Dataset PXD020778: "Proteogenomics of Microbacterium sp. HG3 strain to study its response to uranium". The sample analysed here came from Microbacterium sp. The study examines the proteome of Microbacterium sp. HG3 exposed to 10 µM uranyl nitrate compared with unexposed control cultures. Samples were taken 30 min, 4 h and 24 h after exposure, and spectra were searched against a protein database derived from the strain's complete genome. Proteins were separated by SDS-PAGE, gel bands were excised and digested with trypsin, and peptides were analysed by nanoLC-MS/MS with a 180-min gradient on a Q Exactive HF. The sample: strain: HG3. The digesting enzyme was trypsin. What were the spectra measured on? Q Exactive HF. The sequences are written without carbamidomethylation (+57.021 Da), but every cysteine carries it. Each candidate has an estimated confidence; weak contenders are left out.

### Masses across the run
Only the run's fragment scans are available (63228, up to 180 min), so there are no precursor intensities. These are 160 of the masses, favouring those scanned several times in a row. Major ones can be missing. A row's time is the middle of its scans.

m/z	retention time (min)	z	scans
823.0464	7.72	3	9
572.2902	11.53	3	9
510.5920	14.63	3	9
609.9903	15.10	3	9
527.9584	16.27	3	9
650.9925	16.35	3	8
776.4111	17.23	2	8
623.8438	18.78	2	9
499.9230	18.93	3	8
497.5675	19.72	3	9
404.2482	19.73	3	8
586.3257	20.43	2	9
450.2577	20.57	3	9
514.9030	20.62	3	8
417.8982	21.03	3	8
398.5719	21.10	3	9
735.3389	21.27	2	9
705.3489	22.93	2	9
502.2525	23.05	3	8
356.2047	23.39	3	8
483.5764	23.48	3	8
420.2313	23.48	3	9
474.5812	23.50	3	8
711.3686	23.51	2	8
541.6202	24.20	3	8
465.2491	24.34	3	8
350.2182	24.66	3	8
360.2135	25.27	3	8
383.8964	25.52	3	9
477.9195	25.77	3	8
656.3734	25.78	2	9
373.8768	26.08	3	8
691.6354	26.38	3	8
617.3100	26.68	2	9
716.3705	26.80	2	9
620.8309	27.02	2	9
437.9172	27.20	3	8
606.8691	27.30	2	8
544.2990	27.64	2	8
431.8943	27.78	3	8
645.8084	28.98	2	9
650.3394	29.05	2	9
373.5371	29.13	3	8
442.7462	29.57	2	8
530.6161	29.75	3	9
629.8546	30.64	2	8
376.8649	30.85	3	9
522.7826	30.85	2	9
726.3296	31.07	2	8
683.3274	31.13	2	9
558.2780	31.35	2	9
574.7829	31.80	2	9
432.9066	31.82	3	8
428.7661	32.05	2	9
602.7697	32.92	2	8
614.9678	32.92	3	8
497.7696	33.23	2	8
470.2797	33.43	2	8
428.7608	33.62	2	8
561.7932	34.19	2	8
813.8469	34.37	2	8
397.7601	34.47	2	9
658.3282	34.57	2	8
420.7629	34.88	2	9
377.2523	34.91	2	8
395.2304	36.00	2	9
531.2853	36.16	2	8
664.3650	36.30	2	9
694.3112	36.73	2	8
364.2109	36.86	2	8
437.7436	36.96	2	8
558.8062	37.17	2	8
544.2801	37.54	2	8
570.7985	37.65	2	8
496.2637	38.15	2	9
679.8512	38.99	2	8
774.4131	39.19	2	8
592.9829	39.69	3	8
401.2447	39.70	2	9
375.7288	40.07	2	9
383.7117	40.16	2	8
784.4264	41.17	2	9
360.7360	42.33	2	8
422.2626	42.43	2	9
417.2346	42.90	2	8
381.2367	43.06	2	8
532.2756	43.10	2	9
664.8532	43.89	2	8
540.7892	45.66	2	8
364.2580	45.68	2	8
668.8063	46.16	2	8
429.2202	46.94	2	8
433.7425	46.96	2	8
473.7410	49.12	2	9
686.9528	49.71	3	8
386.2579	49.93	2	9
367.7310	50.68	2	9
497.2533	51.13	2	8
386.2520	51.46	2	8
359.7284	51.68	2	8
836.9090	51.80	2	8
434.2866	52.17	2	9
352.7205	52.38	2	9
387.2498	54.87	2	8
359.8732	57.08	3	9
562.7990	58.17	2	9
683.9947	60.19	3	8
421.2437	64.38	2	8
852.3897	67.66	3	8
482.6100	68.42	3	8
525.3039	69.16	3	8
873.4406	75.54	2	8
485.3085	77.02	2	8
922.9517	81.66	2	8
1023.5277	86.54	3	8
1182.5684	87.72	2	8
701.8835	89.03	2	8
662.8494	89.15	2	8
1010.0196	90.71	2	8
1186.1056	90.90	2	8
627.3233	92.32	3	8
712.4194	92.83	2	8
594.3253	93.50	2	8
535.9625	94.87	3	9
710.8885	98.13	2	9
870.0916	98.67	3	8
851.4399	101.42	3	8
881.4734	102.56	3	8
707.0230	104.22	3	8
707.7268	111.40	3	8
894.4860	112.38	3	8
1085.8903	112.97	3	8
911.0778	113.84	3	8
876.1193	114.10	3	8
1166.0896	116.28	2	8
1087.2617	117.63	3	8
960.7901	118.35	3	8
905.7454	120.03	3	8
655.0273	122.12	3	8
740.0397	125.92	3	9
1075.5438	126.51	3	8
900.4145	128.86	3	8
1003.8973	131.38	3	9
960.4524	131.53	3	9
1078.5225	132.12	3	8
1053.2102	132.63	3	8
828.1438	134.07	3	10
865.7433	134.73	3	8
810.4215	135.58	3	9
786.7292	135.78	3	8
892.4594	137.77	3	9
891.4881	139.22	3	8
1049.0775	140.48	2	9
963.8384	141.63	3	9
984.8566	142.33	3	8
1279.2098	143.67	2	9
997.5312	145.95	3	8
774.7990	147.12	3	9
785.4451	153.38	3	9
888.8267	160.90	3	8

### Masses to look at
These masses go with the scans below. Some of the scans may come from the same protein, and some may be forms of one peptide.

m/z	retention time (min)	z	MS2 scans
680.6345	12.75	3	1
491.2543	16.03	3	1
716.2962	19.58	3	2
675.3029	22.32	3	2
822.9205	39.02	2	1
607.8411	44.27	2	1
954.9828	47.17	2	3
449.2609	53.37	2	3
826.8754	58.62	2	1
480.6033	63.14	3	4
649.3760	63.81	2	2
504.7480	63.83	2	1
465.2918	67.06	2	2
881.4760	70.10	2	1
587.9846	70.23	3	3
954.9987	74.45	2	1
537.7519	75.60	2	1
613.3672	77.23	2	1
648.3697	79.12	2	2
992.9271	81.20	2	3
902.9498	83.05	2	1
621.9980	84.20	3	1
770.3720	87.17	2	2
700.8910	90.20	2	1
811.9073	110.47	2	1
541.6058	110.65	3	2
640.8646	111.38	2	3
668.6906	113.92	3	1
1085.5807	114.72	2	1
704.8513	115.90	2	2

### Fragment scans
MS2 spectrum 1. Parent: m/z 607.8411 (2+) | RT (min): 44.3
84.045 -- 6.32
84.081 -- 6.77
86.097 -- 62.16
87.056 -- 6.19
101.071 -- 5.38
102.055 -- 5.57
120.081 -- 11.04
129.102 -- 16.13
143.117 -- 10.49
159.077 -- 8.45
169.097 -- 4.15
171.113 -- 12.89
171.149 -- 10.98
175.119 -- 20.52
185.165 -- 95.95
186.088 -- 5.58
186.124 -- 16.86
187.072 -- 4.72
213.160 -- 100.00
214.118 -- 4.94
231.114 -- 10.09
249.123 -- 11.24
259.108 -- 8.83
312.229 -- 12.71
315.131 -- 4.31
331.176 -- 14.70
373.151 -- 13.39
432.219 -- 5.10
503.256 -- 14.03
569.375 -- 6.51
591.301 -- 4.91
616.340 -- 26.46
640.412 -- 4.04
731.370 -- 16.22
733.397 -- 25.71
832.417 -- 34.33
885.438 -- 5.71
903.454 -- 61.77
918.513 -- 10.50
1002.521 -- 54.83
What each peak is: 175.119 (y1 +R) | 432.219 (y3 +QE) | 503.256 (y4 +A) | 616.340 (y5 +L) | 731.370 (y6 +D) | 832.417 (y7 +T) | 903.454 (y8 +A) | 1002.521 (y9 +V) | 213.160 (b2 +VL) | 312.229 (b3 +V) | 885.438 (y8-18) | 185.165 (a2) | 143.117 (VA-28 internal) | 171.113 (VA internal) | 84.045 (E-18 immonium) | 86.097 (L/I immonium) | 101.071 (Q immonium) | 102.055 (E immonium)
Top hit: VLVATDLAQER (prob. 0.99)

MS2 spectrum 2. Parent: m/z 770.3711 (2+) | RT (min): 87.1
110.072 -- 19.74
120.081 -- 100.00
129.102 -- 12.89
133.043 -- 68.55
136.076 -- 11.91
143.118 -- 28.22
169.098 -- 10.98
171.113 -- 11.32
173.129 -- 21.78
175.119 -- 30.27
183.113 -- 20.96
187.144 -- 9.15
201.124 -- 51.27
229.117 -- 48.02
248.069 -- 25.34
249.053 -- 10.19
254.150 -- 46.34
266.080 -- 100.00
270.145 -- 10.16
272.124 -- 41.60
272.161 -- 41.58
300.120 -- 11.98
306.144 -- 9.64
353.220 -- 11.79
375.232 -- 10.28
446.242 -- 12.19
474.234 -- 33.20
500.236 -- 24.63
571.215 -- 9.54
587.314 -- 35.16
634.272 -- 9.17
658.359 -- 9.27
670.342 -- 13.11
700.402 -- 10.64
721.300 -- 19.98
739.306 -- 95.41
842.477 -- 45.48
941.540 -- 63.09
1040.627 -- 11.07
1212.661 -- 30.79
What each peak is: 266.080 (y2 +CS) | 571.215 (y5 +TGF) | 739.306 (y7 +PA) | 171.113 (b2 +GI) | 272.161 (b3 +T) | 248.069 (y2-18) | 721.300 (y7-18) | 254.150 (b3-18) | 353.220 (b4-18) | 670.342 (b7-18) | 143.118 (a2) | 169.098 (PA internal) | 173.129 (TV-28 internal) | 183.113 (TV-18 internal) | 201.124 (TV internal) | 270.145 (PAT internal) | 306.144 (TGF internal) | 474.234 (PATGF internal) | 120.081 (F immonium) | 133.043 (C(cam) immonium)
Top hit: GITVTDTLPATGFCS (prob. 0.90)
Apparently also in the isolation window: EVVGDVVAALPDSLR/2 at m/z 770.42, with 175.119 (y1) | 229.117 (b2) | 375.232 (y3) | 500.236 (b5) | 587.314 (y5) | 700.402 (y6) | 842.477 (y8) | 941.540 (y9) | 1212.661 (y12)

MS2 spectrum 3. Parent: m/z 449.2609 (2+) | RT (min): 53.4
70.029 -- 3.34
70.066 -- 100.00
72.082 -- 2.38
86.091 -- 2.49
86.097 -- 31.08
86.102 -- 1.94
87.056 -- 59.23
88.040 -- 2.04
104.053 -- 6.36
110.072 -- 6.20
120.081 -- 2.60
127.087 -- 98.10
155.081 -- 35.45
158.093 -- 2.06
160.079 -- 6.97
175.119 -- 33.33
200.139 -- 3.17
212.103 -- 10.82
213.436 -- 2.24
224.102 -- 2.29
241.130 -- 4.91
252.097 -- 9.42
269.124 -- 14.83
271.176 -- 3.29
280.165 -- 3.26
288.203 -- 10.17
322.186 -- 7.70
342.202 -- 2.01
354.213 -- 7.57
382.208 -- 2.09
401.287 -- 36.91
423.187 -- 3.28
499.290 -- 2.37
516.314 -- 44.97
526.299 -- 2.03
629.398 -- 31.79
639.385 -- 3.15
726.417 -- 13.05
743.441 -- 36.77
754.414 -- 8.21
What each peak is: 175.119 (y1 +R) | 288.203 (y2 +L) | 401.287 (y3 +L) | 516.314 (y4 +D) | 629.398 (y5 +L) | 743.441 (y6 +N) | 155.081 (b2 +GP) | 269.124 (b3 +N) | 382.208 (b4 +L) | 158.093 (y1-17) | 271.176 (y2-17) | 499.290 (y4-17) | 726.417 (y6-17) | 252.097 (b3-17) | 127.087 (a2) | 241.130 (a3) | 354.213 (a4) | 212.103 (PN internal) | 342.202 (LDL internal) | 70.066 (P immonium) | 86.097 (L/I immonium) | 87.056 (N immonium) | 88.040 (D immonium)
Top hit: GPNLDLLR (prob. 0.85); or GPNIDLLR (prob. 0.10)
Mass alone cannot separate the I and L versions.
Protein: 1-(5-phosphoribosyl)-5-[(5-phosphoribosylamino)methylideneamino] imidazole-4-carboxamide isomerase (hisA, A0A2T7WXW8, Microbacterium testaceum)

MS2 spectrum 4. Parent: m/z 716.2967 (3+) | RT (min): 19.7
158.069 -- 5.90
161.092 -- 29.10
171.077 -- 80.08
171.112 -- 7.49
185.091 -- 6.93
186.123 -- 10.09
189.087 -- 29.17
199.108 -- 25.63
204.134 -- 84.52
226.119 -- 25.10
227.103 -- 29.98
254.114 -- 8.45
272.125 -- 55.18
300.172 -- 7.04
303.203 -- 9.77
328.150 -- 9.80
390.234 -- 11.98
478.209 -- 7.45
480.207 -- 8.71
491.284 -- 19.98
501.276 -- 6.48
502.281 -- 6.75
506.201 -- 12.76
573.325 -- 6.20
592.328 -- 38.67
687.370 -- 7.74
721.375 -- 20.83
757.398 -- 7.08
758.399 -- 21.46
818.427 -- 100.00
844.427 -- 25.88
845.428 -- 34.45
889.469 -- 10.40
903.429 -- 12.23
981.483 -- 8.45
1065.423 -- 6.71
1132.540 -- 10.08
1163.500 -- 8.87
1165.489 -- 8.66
What each peak is: no ion series assigned
Top hit: unknown

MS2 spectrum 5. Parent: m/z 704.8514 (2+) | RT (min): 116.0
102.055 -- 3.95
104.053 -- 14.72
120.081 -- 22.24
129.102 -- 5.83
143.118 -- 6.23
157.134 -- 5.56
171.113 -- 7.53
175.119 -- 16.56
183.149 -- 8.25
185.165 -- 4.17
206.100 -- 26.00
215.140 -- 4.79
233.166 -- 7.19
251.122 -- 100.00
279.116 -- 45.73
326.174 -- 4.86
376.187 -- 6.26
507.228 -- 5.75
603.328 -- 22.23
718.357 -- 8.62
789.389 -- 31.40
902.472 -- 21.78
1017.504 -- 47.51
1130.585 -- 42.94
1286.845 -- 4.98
What each peak is: 175.119 (y1 +R) | 603.328 (y4 +IWE) | 718.357 (y5 +D) | 789.389 (y6 +A) | 902.472 (y7 +I) | 1017.504 (y8 +D) | 1130.585 (y9 +L) | 279.116 (b2 +MF) | 507.228 (b4 +LD) | 251.122 (a2) | 376.187 (FLD internal) | 102.055 (E immonium) | 104.053 (M immonium) | 120.081 (F immonium)
Top hit: MFLDIADIWER (prob. 0.60); or MFLDIADLWER (prob. 0.10); or MFIDIADLWER (prob. 0.10); or MFLDLADLWER (prob. 0.10)
Mass alone cannot separate the I and L versions.
Protein: DUF1048 domain-containing protein (NMQ05_00720, A0ACD4B5X4, Microbacterium maritypicum)

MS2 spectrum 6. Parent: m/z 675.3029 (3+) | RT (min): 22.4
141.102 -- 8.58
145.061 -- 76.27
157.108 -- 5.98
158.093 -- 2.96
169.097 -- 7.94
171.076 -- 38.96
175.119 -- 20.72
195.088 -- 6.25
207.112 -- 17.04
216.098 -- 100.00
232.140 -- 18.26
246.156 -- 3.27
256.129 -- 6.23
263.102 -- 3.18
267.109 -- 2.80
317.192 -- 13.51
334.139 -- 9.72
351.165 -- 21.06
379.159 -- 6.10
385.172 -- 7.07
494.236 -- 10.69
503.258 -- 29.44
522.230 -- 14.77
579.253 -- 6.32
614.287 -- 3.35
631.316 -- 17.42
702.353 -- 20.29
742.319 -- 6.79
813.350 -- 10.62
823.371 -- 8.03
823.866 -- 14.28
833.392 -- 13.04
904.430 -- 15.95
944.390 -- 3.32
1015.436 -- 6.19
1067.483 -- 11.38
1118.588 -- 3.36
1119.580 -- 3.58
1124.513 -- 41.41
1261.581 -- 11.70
What each peak is: 175.119 (y1 +R) | 246.156 (y2 +A) | 317.192 (y3 +A) | 503.258 (y5 +GE) | 631.316 (y6 +Q) | 702.353 (y7 +A) | 833.392 (y8 +M) | 904.430 (y9 +A) | 1067.483 (y10 +Y) | 1124.513 (y11 +G) | 1261.581 (y12 +H) | 823.371 (y16(2+)) | 145.061 (b2 +SG) | 216.098 (b3 +A) | 379.159 (b4 +Y) | 157.108 (y1-18) | 158.093 (y1-17) | 614.287 (y6-17) | 351.165 (a4) | 141.102 (PA-28 internal) | 169.097 (PA internal) | 195.088 (HG internal) | 256.129 (PAS internal) | 267.109 (EH internal) | 385.172 (PASE internal) | 522.230 (PASEH internal) | 579.253 (PASEHG internal) | 823.866 (y16(2+) iso1)
Top hit: SGAYPASEHGYAMAQGEAAR (prob. 0.99)

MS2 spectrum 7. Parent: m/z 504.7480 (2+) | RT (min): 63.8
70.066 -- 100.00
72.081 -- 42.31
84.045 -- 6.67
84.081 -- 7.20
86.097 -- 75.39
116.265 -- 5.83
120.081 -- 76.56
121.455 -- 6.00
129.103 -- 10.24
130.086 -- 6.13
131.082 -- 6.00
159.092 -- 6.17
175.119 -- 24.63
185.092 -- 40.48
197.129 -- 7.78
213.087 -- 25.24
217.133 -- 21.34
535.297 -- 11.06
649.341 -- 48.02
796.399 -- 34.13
What each peak is: 175.119 (y1 +R) | 535.297 (y4 +NVF) | 649.341 (y5 +N) | 213.087 (b2 +DP) | 185.092 (a2) | 70.066 (P immonium) | 72.081 (V immonium) | 120.081 (F immonium)
Top hit: DPFNNVFR (prob. 0.99)
Protein: Uncharacterized protein (PWF71_17380, A0AAJ6AN85, Microbacterium maritypicum)

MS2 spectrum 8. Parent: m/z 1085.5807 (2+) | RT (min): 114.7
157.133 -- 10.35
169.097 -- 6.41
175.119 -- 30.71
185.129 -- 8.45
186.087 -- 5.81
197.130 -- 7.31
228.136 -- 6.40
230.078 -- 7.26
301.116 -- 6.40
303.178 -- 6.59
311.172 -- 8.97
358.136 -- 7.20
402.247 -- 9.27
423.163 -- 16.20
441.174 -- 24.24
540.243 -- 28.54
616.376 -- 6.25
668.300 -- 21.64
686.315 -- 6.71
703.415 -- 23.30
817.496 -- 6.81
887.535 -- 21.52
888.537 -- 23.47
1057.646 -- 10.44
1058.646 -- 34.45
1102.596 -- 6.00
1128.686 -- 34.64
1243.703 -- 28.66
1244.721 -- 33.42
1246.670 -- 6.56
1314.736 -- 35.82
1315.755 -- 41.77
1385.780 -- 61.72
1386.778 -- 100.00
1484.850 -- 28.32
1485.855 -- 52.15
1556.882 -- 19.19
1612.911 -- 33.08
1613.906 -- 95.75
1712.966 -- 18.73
What each peak is: 175.119 (y1 +R) | 303.178 (y2 +Q) | 402.247 (y3 +V) | 616.376 (y5 +TL) | 703.415 (y6 +S) | 887.535 (y8 +AL) | 1057.646 (y10 +GI) | 1128.686 (y11 +A) | 1243.703 (y12 +D) | 1314.736 (y13 +A) | 1385.780 (y14 +A) | 1484.850 (y15 +V) | 1612.911 (y17 +GA) | 230.078 (b3 +GGD) | 301.116 (b4 +A) | 358.136 (b5 +G) | 686.315 (b9) | 441.174 (b6-18) | 540.243 (b7-18) | 668.300 (b9-18) | 157.133 (IA-28 internal) | 185.129 (IA internal) | 228.136 (VQ internal) | 888.537 (y8 iso1) | 1386.778 (y14 iso1)
Top hit: GGDAGTVGAVAADAGIALSTLVQR (prob. 0.99)

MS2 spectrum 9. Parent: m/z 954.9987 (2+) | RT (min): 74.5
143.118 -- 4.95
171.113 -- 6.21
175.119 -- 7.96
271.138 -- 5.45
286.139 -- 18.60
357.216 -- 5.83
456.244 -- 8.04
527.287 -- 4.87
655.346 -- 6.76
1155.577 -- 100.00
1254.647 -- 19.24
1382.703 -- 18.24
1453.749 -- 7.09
What each peak is: 175.119 (y1 +R) | 1155.577 (y10) | 1254.647 (y11 +V) | 1382.703 (y12 +Q) | 1453.749 (y13 +A) | 171.113 (b2 +AV) | 286.139 (b3 +D) | 456.244 (b5 +VA) | 527.287 (b6 +A) | 655.346 (b7 +Q) | 143.118 (a2) | 271.138 (AAQ internal)
Top hit: AVDVAAQVPIGTTSNYFR (prob. 0.90)

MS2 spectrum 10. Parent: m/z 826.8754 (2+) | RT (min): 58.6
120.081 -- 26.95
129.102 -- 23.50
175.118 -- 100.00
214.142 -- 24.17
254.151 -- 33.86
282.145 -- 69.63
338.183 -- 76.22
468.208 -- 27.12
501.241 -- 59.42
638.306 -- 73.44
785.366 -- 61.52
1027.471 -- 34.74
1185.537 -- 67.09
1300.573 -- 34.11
What each peak is: 175.118 (y1 +R) | 338.183 (y2 +Y) | 501.241 (y3 +Y) | 638.306 (y4 +H) | 785.366 (y5 +F) | 1027.471 (y7 +NQ) | 1185.537 (y9 +SA) | 1300.573 (y10 +D) | 282.145 (b3 +[Gln->pyro-Glu]-QGL) | 468.208 (b5 +AD) | 254.151 (a3) | 120.081 (F immonium)
Top hit: [Gln->pyro-Glu]-QGLADSANQFHYYR (prob. 0.99)
Protein: FAD-dependent oxidoreductase (F6W70_01855, A0AAD3X4I5, Microbacterium maritypicum)

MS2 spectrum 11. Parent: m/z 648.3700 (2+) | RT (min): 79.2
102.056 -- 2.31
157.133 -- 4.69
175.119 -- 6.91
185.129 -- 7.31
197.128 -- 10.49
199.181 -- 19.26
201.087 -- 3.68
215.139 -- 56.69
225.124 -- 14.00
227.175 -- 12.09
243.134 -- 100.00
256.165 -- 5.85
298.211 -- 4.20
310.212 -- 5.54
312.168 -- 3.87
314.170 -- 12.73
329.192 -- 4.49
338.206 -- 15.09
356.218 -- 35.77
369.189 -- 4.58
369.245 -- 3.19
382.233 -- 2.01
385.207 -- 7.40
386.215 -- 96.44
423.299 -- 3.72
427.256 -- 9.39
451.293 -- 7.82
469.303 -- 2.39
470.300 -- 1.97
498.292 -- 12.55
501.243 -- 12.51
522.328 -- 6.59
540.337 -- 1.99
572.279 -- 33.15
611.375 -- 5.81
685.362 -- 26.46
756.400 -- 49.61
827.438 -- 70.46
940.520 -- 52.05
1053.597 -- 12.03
What each peak is: 175.119 (y1 +R) | 329.192 (y3 +PG) | 386.215 (y4 +G) | 501.243 (y5 +D) | 572.279 (y6 +A) | 685.362 (y7 +I) | 756.400 (y8 +A) | 827.438 (y9 +A) | 940.520 (y10 +I) | 1053.597 (y11 +I) | 243.134 (b2 +EL) | 356.218 (b3 +I) | 469.303 (b4 +I) | 540.337 (b5 +A) | 611.375 (b6 +A) | 312.168 (y3-17) | 369.189 (y4-17) | 225.124 (b2-18) | 338.206 (b3-18) | 451.293 (b4-18) | 522.328 (b5-18) | 102.056 (a1) | 215.139 (a2) | 157.133 (IA-28 internal) | 185.129 (IA internal) | 199.181 (LI-28 internal) | 227.175 (LI internal) | 256.165 (IAA internal) | 298.211 (IIA internal)
Top hit: ELIIAAIADGPGR (prob. 0.99)

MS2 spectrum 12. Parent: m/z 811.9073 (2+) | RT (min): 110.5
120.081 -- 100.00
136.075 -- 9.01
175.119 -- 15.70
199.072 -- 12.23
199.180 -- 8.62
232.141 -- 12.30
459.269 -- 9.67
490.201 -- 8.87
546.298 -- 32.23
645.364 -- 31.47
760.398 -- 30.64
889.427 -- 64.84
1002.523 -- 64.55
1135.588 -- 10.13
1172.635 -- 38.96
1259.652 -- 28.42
What each peak is: 175.119 (y1 +R) | 232.141 (y2 +G) | 459.269 (y5 +GAV) | 546.298 (y6 +S) | 645.364 (y7 +V) | 760.398 (y8 +D) | 889.427 (y9 +E) | 1002.523 (y10 +L) | 1172.635 (y12 +GL) | 1259.652 (y13 +S) | 199.072 (b2-18) | 490.201 (b5-18) | 120.081 (F immonium)
Top hit: DTFSGLLEDVSGAVGR (prob. 0.99)

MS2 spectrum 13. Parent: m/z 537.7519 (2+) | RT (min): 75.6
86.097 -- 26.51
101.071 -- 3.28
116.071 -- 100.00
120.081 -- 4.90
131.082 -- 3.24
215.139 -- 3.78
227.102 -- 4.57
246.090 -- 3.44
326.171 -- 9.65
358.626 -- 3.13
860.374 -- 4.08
What each peak is: 116.071 (y1 +P) | 215.139 (y2 +V) | 860.374 (b8) | 131.082 (a2) | 227.102 (PE internal) | 246.090 (MN internal) | 326.171 (PEV internal)
Top hit: SAMNMPEVVP (prob. 0.60)

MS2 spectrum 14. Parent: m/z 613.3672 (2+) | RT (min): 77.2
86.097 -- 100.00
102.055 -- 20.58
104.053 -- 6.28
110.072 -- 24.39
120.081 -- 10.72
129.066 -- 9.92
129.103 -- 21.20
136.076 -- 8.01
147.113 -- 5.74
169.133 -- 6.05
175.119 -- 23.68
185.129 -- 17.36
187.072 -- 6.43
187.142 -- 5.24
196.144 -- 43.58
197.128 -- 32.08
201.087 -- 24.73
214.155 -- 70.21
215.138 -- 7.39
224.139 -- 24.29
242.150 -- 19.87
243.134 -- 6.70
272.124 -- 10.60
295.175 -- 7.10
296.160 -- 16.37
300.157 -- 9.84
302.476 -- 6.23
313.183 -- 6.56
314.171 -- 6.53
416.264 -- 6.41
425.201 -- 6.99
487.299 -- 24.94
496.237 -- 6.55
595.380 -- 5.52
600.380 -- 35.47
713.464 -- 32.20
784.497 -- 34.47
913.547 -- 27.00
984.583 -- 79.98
What each peak is: 175.119 (y1 +R) | 416.264 (y4 +VAA) | 487.299 (y5 +A) | 600.380 (y6 +L) | 713.464 (y7 +L) | 784.497 (y8 +A) | 913.547 (y9 +E) | 984.583 (y10 +A) | 242.150 (b2 +QI) | 313.183 (b3 +A) | 224.139 (b2-18) | 295.175 (b3-18) | 296.160 (b3-17) | 425.201 (b4-17) | 496.237 (b5-17) | 214.155 (a2) | 185.129 (IA internal) | 201.087 (AE internal) | 272.124 (AEA internal) | 314.171 (IAE internal) | 86.097 (L/I immonium) | 102.055 (E immonium)
Top hit: QIAEALLAVAAR (prob. 0.99)
Protein: TetR family transcriptional regulator (F6W70_04720, A0AAD3ZZ81, Microbacterium maritypicum)

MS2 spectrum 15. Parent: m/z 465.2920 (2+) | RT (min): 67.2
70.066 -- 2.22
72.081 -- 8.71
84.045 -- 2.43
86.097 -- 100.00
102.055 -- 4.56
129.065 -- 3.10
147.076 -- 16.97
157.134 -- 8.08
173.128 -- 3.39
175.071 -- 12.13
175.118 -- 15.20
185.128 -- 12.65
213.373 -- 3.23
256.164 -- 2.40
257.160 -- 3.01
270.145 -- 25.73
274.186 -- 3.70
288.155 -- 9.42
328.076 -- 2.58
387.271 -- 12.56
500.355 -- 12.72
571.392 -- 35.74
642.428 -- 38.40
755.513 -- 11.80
What each peak is: 175.118 (y1 +R) | 274.186 (y2 +V) | 387.271 (y3 +L) | 500.355 (y4 +L) | 571.392 (y5 +A) | 642.428 (y6 +A) | 755.513 (y7 +L) | 175.071 (b2 +SS) | 288.155 (b3 +L) | 257.160 (y2-17) | 270.145 (b3-18) | 147.076 (a2) | 157.134 (LA-28 internal) | 185.128 (LA internal) | 256.164 (LAA internal) | 72.081 (V immonium) | 86.097 (L/I immonium)
Top hit: SSLAALLVR (prob. 0.99)

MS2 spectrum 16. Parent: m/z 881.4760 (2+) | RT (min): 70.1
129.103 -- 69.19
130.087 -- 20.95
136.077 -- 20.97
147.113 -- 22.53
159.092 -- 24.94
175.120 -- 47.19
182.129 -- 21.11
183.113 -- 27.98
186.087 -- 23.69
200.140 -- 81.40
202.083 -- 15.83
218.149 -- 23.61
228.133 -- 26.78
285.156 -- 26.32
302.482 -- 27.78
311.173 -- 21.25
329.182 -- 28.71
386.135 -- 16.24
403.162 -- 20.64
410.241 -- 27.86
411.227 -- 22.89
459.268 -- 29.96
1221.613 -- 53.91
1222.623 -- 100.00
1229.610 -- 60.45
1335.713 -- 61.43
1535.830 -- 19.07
What each peak is: 147.113 (y1 +K) | 218.149 (y2 +A) | 1221.613 (y11) | 228.133 (b2 +QV) | 329.182 (b3 +T) | 129.103 (y1-18) | 130.087 (y1-17) | 311.173 (b3-18) | 410.241 (b4-18) | 411.227 (b4-17) | 200.140 (a2)
Top hit: QVTVLGEIFGKQDEAK (prob. 0.90)

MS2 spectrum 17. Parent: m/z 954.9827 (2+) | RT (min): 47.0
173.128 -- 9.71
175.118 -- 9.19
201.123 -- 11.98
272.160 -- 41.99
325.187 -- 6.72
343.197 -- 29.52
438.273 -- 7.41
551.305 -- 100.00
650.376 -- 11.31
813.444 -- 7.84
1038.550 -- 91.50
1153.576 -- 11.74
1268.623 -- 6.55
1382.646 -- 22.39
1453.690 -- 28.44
What each peak is: 175.118 (y1 +R) | 551.305 (y5) | 650.376 (y6 +V) | 813.444 (y7 +Y) | 1038.550 (y9 +PQ) | 1153.576 (y10 +D) | 1268.623 (y11 +D) | 1382.646 (y12 +N) | 1453.690 (y13 +A) | 201.123 (b2 +SL) | 272.160 (b3 +A) | 343.197 (b4 +A) | 325.187 (b4-18) | 438.273 (b5-18) | 173.128 (a2)
Top hit: SLAALANDDPQYVPAAHR (prob. 0.99)

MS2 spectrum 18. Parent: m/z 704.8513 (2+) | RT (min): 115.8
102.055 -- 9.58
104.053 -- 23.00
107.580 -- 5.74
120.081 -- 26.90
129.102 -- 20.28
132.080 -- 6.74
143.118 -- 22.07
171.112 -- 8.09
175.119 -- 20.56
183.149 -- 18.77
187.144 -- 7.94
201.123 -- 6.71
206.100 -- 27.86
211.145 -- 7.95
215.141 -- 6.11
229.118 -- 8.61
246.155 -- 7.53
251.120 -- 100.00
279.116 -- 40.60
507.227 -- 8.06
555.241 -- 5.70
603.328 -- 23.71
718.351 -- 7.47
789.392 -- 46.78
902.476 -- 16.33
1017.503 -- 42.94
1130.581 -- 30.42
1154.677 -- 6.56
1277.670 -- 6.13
What each peak is: 175.119 (y1 +R) | 603.328 (y4 +IWE) | 718.351 (y5 +D) | 789.392 (y6 +A) | 902.476 (y7 +I) | 1017.503 (y8 +D) | 1130.581 (y9 +L) | 1277.670 (y10 +F) | 279.116 (b2 +MF) | 507.227 (b4 +LD) | 251.120 (a2) | 201.123 (LD-28 internal) | 229.118 (LD internal) | 102.055 (E immonium) | 104.053 (M immonium) | 120.081 (F immonium)
Top hit: MFLDIADIWER (prob. 0.60); or MFLDIADLWER (prob. 0.10); or MFIDIADLWER (prob. 0.10); or MFLDLADLWER (prob. 0.10)
Mass alone cannot separate the I and L versions.
Protein: DUF1048 domain-containing protein (NMQ05_00720, A0ACD4B5X4, Microbacterium maritypicum)

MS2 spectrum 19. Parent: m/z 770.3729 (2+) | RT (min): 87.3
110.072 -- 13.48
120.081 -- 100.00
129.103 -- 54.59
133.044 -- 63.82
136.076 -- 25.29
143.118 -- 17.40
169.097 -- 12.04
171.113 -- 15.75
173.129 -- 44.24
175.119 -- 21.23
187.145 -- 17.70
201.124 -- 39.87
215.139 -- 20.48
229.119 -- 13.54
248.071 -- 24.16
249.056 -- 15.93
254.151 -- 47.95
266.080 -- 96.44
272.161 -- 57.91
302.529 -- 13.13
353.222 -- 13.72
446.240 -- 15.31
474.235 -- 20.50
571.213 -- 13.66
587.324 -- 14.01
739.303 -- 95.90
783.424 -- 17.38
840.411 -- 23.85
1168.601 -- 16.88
Same precursor as scan 2 and at about the same time. Shared peaks include scan 2's b2, b3, y2, y5 and y7.
What each peak is: 266.080 (y2 +CS) | 571.213 (y5 +TGF) | 739.303 (y7 +PA) | 171.113 (b2 +GI) | 272.161 (b3 +T) | 248.071 (y2-18) | 254.151 (b3-18) | 353.222 (b4-18) | 783.424 (b8-18) | 143.118 (a2) | 169.097 (PA internal) | 173.129 (TV-28 internal) | 187.145 (IT-28 internal) | 201.124 (TV internal) | 215.139 (IT internal) | 474.235 (PATGF internal) | 120.081 (F immonium) | 133.044 (C(cam) immonium)
Top hit: GITVTDTLPATGFCS (prob. 0.90)

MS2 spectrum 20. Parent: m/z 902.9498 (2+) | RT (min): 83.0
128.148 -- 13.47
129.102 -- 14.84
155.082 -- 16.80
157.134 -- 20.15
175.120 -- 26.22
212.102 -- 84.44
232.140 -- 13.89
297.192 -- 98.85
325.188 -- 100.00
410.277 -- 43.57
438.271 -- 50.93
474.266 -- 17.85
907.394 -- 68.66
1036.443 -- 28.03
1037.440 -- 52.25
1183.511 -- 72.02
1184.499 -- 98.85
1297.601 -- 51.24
What each peak is: 175.120 (y1 +R) | 232.140 (y2 +G) | 474.266 (y4 +EI) | 907.394 (y8) | 1036.443 (y9 +E) | 1183.511 (y10 +F) | 157.134 (a2) | 212.102 (PGG internal) | 325.188 (PGGL internal) | 438.271 (PGGLL internal)
Top hit: LAPGGLLFEGTCDEIGR (prob. 0.90)

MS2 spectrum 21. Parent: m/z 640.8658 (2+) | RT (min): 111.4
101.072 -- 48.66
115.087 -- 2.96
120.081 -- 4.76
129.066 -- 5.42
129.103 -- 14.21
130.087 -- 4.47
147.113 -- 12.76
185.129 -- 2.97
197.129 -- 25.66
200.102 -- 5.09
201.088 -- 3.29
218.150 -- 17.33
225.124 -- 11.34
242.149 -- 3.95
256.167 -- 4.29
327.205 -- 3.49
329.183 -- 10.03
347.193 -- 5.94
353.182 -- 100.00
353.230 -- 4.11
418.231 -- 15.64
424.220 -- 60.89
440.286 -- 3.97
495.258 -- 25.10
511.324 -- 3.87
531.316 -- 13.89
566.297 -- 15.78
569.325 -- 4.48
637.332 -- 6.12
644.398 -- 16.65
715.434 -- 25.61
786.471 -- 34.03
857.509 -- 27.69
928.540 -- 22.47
What each peak is: 147.113 (y1 +K) | 218.150 (y2 +A) | 347.193 (y3 +E) | 418.231 (y4 +A) | 531.316 (y5 +L) | 644.398 (y6 +L) | 715.434 (y7 +A) | 786.471 (y8 +A) | 857.509 (y9 +A) | 928.540 (y10 +A) | 225.124 (b2 +[Gln->pyro-Glu]-QI) | 353.182 (b3 +Q) | 424.220 (b4 +A) | 495.258 (b5 +A) | 566.297 (b6 +A) | 637.332 (b7 +A) | 129.103 (y1-18) | 130.087 (y1-17) | 329.183 (y3-18) | 197.129 (a2) | 185.129 (AL internal) | 200.102 (QA internal) | 201.088 (AE internal) | 242.149 (IQ internal) | 256.167 (AAL internal) | 327.205 (AAAL internal) | 101.072 (Q immonium)
Top hit: [Gln->pyro-Glu]-QIQAAAALLAEAK (prob. 0.99)

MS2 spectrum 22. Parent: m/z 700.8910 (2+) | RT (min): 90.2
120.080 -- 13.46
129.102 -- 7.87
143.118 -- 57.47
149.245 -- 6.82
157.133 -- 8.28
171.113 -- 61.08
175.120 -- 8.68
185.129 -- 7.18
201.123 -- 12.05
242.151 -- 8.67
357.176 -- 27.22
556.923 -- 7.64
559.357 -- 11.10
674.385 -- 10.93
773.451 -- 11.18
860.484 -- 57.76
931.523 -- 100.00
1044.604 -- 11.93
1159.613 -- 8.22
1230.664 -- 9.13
What each peak is: 175.120 (y1 +R) | 559.357 (y5) | 674.385 (y6 +D) | 773.451 (y7 +V) | 860.484 (y8 +S) | 931.523 (y9 +A) | 1044.604 (y10 +I) | 1230.664 (y12 +AD) | 171.113 (b2 +GL) | 242.151 (b3 +A) | 357.176 (b4 +D) | 143.118 (a2) | 157.133 (LA-28 internal) | 185.129 (LA internal)
Top hit: GLADIASVDLTGLR (prob. 0.99)

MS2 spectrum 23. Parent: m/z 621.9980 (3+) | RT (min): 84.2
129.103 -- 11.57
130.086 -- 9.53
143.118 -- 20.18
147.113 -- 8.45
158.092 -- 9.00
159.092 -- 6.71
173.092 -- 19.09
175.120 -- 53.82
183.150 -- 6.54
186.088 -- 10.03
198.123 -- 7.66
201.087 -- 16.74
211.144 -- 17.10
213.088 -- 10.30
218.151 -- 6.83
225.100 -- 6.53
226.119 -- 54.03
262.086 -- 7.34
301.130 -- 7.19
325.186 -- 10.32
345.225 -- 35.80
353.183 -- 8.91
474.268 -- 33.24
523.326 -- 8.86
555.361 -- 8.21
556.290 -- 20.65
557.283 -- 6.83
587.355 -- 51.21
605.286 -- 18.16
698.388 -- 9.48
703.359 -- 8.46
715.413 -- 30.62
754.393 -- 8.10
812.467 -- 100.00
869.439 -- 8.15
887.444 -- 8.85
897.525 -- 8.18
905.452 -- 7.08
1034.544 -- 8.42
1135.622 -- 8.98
What each peak is: 175.120 (y1 +R) | 345.225 (y3 +GL) | 474.268 (y4 +E) | 587.355 (y5 +L) | 715.413 (y6 +Q) | 812.467 (y7 +P) | 556.290 (b5) | 703.359 (b6 +F) | 905.452 (b8 +TT) | 158.092 (y1-17) | 698.388 (y6-17) | 887.444 (b8-18) | 198.123 (PQ-28 internal) | 225.100 (SH internal) | 226.119 (PQ internal)
Top hit: LASHFFTTFPQLEGLR (prob. 0.99)
Protein: FAD-dependent oxidoreductase (F6W70_01855, A0AAD3X4I5, Microbacterium maritypicum)

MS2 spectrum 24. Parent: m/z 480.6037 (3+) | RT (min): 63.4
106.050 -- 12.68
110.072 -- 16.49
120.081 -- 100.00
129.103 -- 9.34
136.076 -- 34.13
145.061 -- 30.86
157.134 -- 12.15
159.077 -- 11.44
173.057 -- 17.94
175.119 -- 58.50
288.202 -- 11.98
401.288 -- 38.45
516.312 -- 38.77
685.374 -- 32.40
Relative to scan 3, this peptide measures about 542.28 Da heavier. The peaks in common include scan 3's y1, y2, y3 and y4.
What each peak is: 175.119 (y1 +R) | 288.202 (y2 +L) | 401.288 (y3 +L) | 516.312 (y4 +D) | 173.057 (b2 +DG) | 145.061 (a2) | 159.077 (GT internal)
Top hit: DGTLRGPNLDLLR (prob. 0.80); or DGTLRGPNIDLLR (prob. 0.10)
Mass alone cannot separate the I and L versions.
Protein: 1-(5-phosphoribosyl)-5-[(5-phosphoribosylamino)methylideneamino] imidazole-4-carboxamide isomerase (hisA, A0A2T7WXW8, Microbacterium testaceum)

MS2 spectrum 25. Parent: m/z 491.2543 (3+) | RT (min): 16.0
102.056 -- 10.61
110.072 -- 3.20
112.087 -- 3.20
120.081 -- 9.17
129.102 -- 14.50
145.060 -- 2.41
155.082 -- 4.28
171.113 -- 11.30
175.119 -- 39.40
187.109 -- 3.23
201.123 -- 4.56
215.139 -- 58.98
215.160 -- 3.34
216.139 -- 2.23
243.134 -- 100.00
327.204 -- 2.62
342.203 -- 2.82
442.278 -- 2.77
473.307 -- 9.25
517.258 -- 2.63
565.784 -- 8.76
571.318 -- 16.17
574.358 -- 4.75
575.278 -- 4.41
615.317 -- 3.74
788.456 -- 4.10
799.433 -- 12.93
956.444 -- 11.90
What each peak is: 175.119 (y1 +R) | 575.278 (y5) | 517.258 (y10(2+)) | 565.784 (y11(2+) +P) | 615.317 (y12(2+) +V) | 243.134 (b2 +LE) | 342.203 (b3 +V) | 215.139 (a2) | 145.060 (GS internal) | 155.082 (PG internal) | 102.056 (E immonium) | 112.087 (R-17 immonium)
Top hit: LEVPGSGTRPTSDR (prob. 0.90)
Protein: 16S rRNA (Guanine(966)-N(2))-methyltransferase RsmD (rsmD, A0ACD4B1N5, Microbacterium maritypicum)

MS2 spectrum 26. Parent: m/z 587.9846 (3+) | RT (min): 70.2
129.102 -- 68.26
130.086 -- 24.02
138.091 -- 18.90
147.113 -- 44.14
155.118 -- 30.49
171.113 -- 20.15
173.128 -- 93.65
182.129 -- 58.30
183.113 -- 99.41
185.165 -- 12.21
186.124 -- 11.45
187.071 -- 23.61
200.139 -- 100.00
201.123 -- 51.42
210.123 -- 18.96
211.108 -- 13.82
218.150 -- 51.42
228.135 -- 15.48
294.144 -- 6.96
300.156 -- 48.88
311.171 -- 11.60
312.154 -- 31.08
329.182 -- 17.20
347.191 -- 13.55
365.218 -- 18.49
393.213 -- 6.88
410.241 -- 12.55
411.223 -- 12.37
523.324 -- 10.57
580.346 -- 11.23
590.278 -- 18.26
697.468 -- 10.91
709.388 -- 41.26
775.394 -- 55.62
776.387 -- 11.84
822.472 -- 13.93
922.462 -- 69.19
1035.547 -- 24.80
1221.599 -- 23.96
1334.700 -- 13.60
Same neutral mass as scan 16, in a different charge state and at about the same time. The peaks in common include scan 16's b2, b3, y1 and y2.
What each peak is: 147.113 (y1 +K) | 218.150 (y2 +A) | 347.191 (y3 +E) | 590.278 (y5 +QD) | 775.394 (y7 +GK) | 922.462 (y8 +F) | 1035.547 (y9 +I) | 1334.700 (y12 +LGE) | 228.135 (b2 +QV) | 329.182 (b3 +T) | 129.102 (y1-18) | 130.086 (y1-17) | 201.123 (y2-17) | 210.123 (b2-18) | 211.108 (b2-17) | 311.171 (b3-18) | 312.154 (b3-17) | 410.241 (b4-18) | 411.223 (b4-17) | 523.324 (b5-18) | 580.346 (b6-18) | 709.388 (b7-18) | 822.472 (b8-18) | 200.139 (a2) | 171.113 (LG internal) | 186.124 (GK internal) | 187.071 (GE internal) | 300.156 (LGE internal)
Top hit: QVTVLGEIFGKQDEAK (prob. 0.99)

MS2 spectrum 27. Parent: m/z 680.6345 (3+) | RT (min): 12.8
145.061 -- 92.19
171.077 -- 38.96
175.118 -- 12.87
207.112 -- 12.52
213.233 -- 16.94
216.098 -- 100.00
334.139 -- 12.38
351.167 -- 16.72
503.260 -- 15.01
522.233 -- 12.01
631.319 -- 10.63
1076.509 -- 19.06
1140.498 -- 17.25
Against scan 6, the neutral mass is about 15.99 Da heavier. Recurring here: that scan's b2, b3, y1, y5 and y6. Moved by the same mass: scan 6's y11 to 1140.498.
What each peak is: 175.118 (y1 +R) | 503.260 (y5) | 631.319 (y6 +Q) | 1140.498 (y11) | 145.061 (b2 +SG) | 216.098 (b3 +A) | 1076.509 (y11-64) | 522.233 (PASEH internal)
Top hit: SGAYPASEHGYAM[Oxidation]AQGEAAR (prob. 0.90)

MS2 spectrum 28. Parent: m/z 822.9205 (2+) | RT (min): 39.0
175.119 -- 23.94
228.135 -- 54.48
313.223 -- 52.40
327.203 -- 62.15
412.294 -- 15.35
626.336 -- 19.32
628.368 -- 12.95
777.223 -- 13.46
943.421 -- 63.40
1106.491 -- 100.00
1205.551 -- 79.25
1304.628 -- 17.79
What each peak is: 175.119 (y1 +R) | 626.336 (y5) | 943.421 (y8 +SDD) | 1106.491 (y9 +Y) | 1205.551 (y10 +V) | 1304.628 (y11 +V) | 228.135 (b3 +IGG) | 327.203 (GGLV internal)
Top hit: IGGLVVYSDDNHVTR (prob. 0.99)

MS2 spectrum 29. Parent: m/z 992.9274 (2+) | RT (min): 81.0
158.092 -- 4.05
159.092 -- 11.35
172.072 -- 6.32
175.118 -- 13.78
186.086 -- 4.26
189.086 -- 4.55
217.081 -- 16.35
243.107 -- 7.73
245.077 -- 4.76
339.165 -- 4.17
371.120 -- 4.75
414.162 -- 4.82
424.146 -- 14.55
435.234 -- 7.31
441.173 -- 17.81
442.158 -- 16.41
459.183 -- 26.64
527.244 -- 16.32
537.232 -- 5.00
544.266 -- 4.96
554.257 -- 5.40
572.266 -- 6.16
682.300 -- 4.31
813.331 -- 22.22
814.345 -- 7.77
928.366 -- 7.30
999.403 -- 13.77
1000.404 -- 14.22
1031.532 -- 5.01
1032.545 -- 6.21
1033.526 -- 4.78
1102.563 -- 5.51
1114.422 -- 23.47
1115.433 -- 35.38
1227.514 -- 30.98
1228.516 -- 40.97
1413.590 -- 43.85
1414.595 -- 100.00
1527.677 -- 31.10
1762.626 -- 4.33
What each peak is: 175.118 (y1 +R) | 435.234 (y3 +PY) | 682.300 (y5 +CS) | 813.331 (y6 +M) | 928.366 (y7 +D) | 999.403 (y8 +A) | 1114.422 (y9 +D) | 1227.514 (y10 +L) | 1413.590 (y11 +W) | 217.081 (b2 +SE) | 459.183 (b5 +GNA) | 572.266 (b6 +I) | 158.092 (y1-17) | 371.120 (b4-17) | 441.173 (b5-18) | 442.158 (b5-17) | 554.257 (b6-18) | 189.086 (a2) | 172.072 (GN internal) | 186.086 (NA internal) | 243.107 (GNA internal) | 159.092 (W immonium) | 1000.404 (y8 iso1) | 1228.516 (y10 iso1)
Top hit: SEGNAIWLDADMCSPYR (prob. 0.99)
Protein: Tyrosine--tRNA ligase (tyrS, A0AAD3ZYT3, Microbacterium maritypicum)

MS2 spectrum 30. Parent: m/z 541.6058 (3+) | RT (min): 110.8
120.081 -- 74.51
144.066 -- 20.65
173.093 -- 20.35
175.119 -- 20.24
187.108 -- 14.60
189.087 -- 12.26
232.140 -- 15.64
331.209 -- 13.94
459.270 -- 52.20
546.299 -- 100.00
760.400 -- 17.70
The same neutral mass as scan 12, at another charge and at about the same time. Shared peaks include that scan's y1, y2, y5, y6 and y8.
What each peak is: 175.119 (y1 +R) | 232.140 (y2 +G) | 331.209 (y3 +V) | 459.270 (y5 +GA) | 546.299 (y6 +S) | 760.400 (y8 +DV) | 189.087 (a2) | 187.108 (VS internal) | 120.081 (F immonium)
Top hit: DTFSGLLEDVSGAVGR (prob. 0.90)

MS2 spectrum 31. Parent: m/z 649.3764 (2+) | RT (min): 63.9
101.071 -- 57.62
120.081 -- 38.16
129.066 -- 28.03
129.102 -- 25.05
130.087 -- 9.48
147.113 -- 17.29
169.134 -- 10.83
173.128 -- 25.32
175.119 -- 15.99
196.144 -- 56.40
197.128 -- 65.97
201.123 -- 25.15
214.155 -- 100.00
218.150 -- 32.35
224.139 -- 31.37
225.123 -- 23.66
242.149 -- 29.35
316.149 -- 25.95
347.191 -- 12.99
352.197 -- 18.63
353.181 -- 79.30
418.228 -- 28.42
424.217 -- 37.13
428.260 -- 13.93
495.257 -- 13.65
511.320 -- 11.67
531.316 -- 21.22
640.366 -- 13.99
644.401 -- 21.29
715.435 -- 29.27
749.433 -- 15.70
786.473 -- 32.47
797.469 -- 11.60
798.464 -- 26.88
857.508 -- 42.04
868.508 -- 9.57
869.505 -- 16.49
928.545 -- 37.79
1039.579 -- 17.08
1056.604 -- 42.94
Compared with scan 21, the neutral mass is about 17.02 Da heavier. Shared peaks include scan 21's y3, y4, y5, y6, y7, y8, y9 and y10. Shifted by that mass: scan 21's b2 to 242.149.
What each peak is: 147.113 (y1 +K) | 218.150 (y2 +A) | 347.191 (y3 +E) | 418.228 (y4 +A) | 531.316 (y5 +L) | 644.401 (y6 +L) | 715.435 (y7 +A) | 786.473 (y8 +A) | 857.508 (y9 +A) | 928.545 (y10 +A) | 1056.604 (y11 +Q) | 242.149 (b2 +QI) | 129.102 (y1-18) | 130.087 (y1-17) | 201.123 (y2-17) | 1039.579 (y11-17) | 224.139 (b2-18) | 225.123 (b2-17) | 352.197 (b3-18) | 353.181 (b3-17) | 424.217 (b4-17) | 495.257 (b5-17) | 749.433 (b8-18) | 101.071 (a1) | 214.155 (a2) | 640.366 (precursor-18(2+))
Top hit: QIQAAAALLAEAK (prob. 0.99)

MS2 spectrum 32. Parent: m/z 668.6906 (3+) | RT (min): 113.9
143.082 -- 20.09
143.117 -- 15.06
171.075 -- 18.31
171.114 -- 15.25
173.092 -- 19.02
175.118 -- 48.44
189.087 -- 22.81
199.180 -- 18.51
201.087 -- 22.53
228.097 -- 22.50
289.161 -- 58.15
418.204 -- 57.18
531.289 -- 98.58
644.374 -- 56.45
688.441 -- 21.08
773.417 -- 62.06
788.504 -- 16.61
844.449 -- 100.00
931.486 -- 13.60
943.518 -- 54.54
What each peak is: 175.118 (y1 +R) | 289.161 (y2 +N) | 418.204 (y3 +E) | 531.289 (y4 +I) | 644.374 (y5 +L) | 773.417 (y6 +E) | 844.449 (y7 +A) | 943.518 (y8 +V) | 189.087 (b2 +ST) | 171.075 (b2-18) | 228.097 (b3-18) | 143.082 (AA internal) | 143.117 (GL-28 internal) | 171.114 (GL internal) | 173.092 (TA internal) | 201.087 (AE internal)
Top hit: STGLTAATASSLVAELIENR (prob. 0.90)

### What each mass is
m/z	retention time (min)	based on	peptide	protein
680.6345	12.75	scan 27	SGAYPASEHGYAM[Oxidation]AQGEAAR	-
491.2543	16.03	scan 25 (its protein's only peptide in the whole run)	LEVPGSGTRPTSDR	rsmD (rests on one peptide)
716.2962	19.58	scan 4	unknown	-
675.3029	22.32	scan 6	SGAYPASEHGYAMAQGEAAR	-
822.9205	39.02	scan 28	IGGLVVYSDDNHVTR	-
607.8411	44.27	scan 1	VLVATDLAQER	-
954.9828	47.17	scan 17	SLAALANDDPQYVPAAHR	-
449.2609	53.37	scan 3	GPNLDLLR	hisA
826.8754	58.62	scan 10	[Gln->pyro-Glu]-QGLADSANQFHYYR	FAD-dependent oxidoreductase (A0AAD3X4I5)
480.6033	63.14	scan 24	DGTLRGPNLDLLR (I or L uncertain)	hisA
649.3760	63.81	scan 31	QIQAAAALLAEAK	-
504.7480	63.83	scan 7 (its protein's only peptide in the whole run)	DPFNNVFR	Uncharacterized protein (A0AAJ6AN85) (rests on one peptide)
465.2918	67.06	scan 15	SSLAALLVR	-
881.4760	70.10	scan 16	QVTVLGEIFGKQDEAK	-
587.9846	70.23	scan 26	QVTVLGEIFGKQDEAK	-
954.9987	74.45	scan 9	AVDVAAQVPIGTTSNYFR	-
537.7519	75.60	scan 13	SAMNMPEVVP (uncertain)	-
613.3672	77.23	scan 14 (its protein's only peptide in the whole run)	QIAEALLAVAAR	TetR family transcriptional regulator (A0AAD3ZZ81) (rests on one peptide)
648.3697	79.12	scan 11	ELIIAAIADGPGR	-
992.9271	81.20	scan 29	SEGNAIWLDADMCSPYR	tyrS
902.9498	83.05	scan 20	LAPGGLLFEGTCDEIGR	-
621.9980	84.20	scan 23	LASHFFTTFPQLEGLR	FAD-dependent oxidoreductase (A0AAD3X4I5)
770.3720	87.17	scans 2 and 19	GITVTDTLPATGFCS	-
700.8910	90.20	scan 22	GLADIASVDLTGLR	-
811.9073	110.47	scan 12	DTFSGLLEDVSGAVGR	-
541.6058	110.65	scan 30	DTFSGLLEDVSGAVGR	-
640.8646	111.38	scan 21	[Gln->pyro-Glu]-QIQAAAALLAEAK	-
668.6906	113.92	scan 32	STGLTAATASSLVAELIENR	-
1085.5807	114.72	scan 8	GGDAGTVGAVAADAGIALSTLVQR	-
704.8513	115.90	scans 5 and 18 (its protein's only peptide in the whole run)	MFLDIADIWER (I or L uncertain)	DUF1048 domain-containing protein (A0ACD4B5X4) (rests on one peptide)

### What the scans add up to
- Scans 3 and 24: 2 peptides of 1-(5-phosphoribosyl)-5-[(5-phosphoribosylamino)methylideneamino] imidazole-4-carboxamide isomerase (hisA, A0A2T7WXW8, Microbacterium testaceum). These scans cover residues 178-190 of its 248 residues.
- Scans 10 and 23: 2 peptides of FAD-dependent oxidoreductase (F6W70_01855, A0AAD3X4I5, Microbacterium maritypicum). These scans cover residues 288-301 and 337-352 of its 467 residues.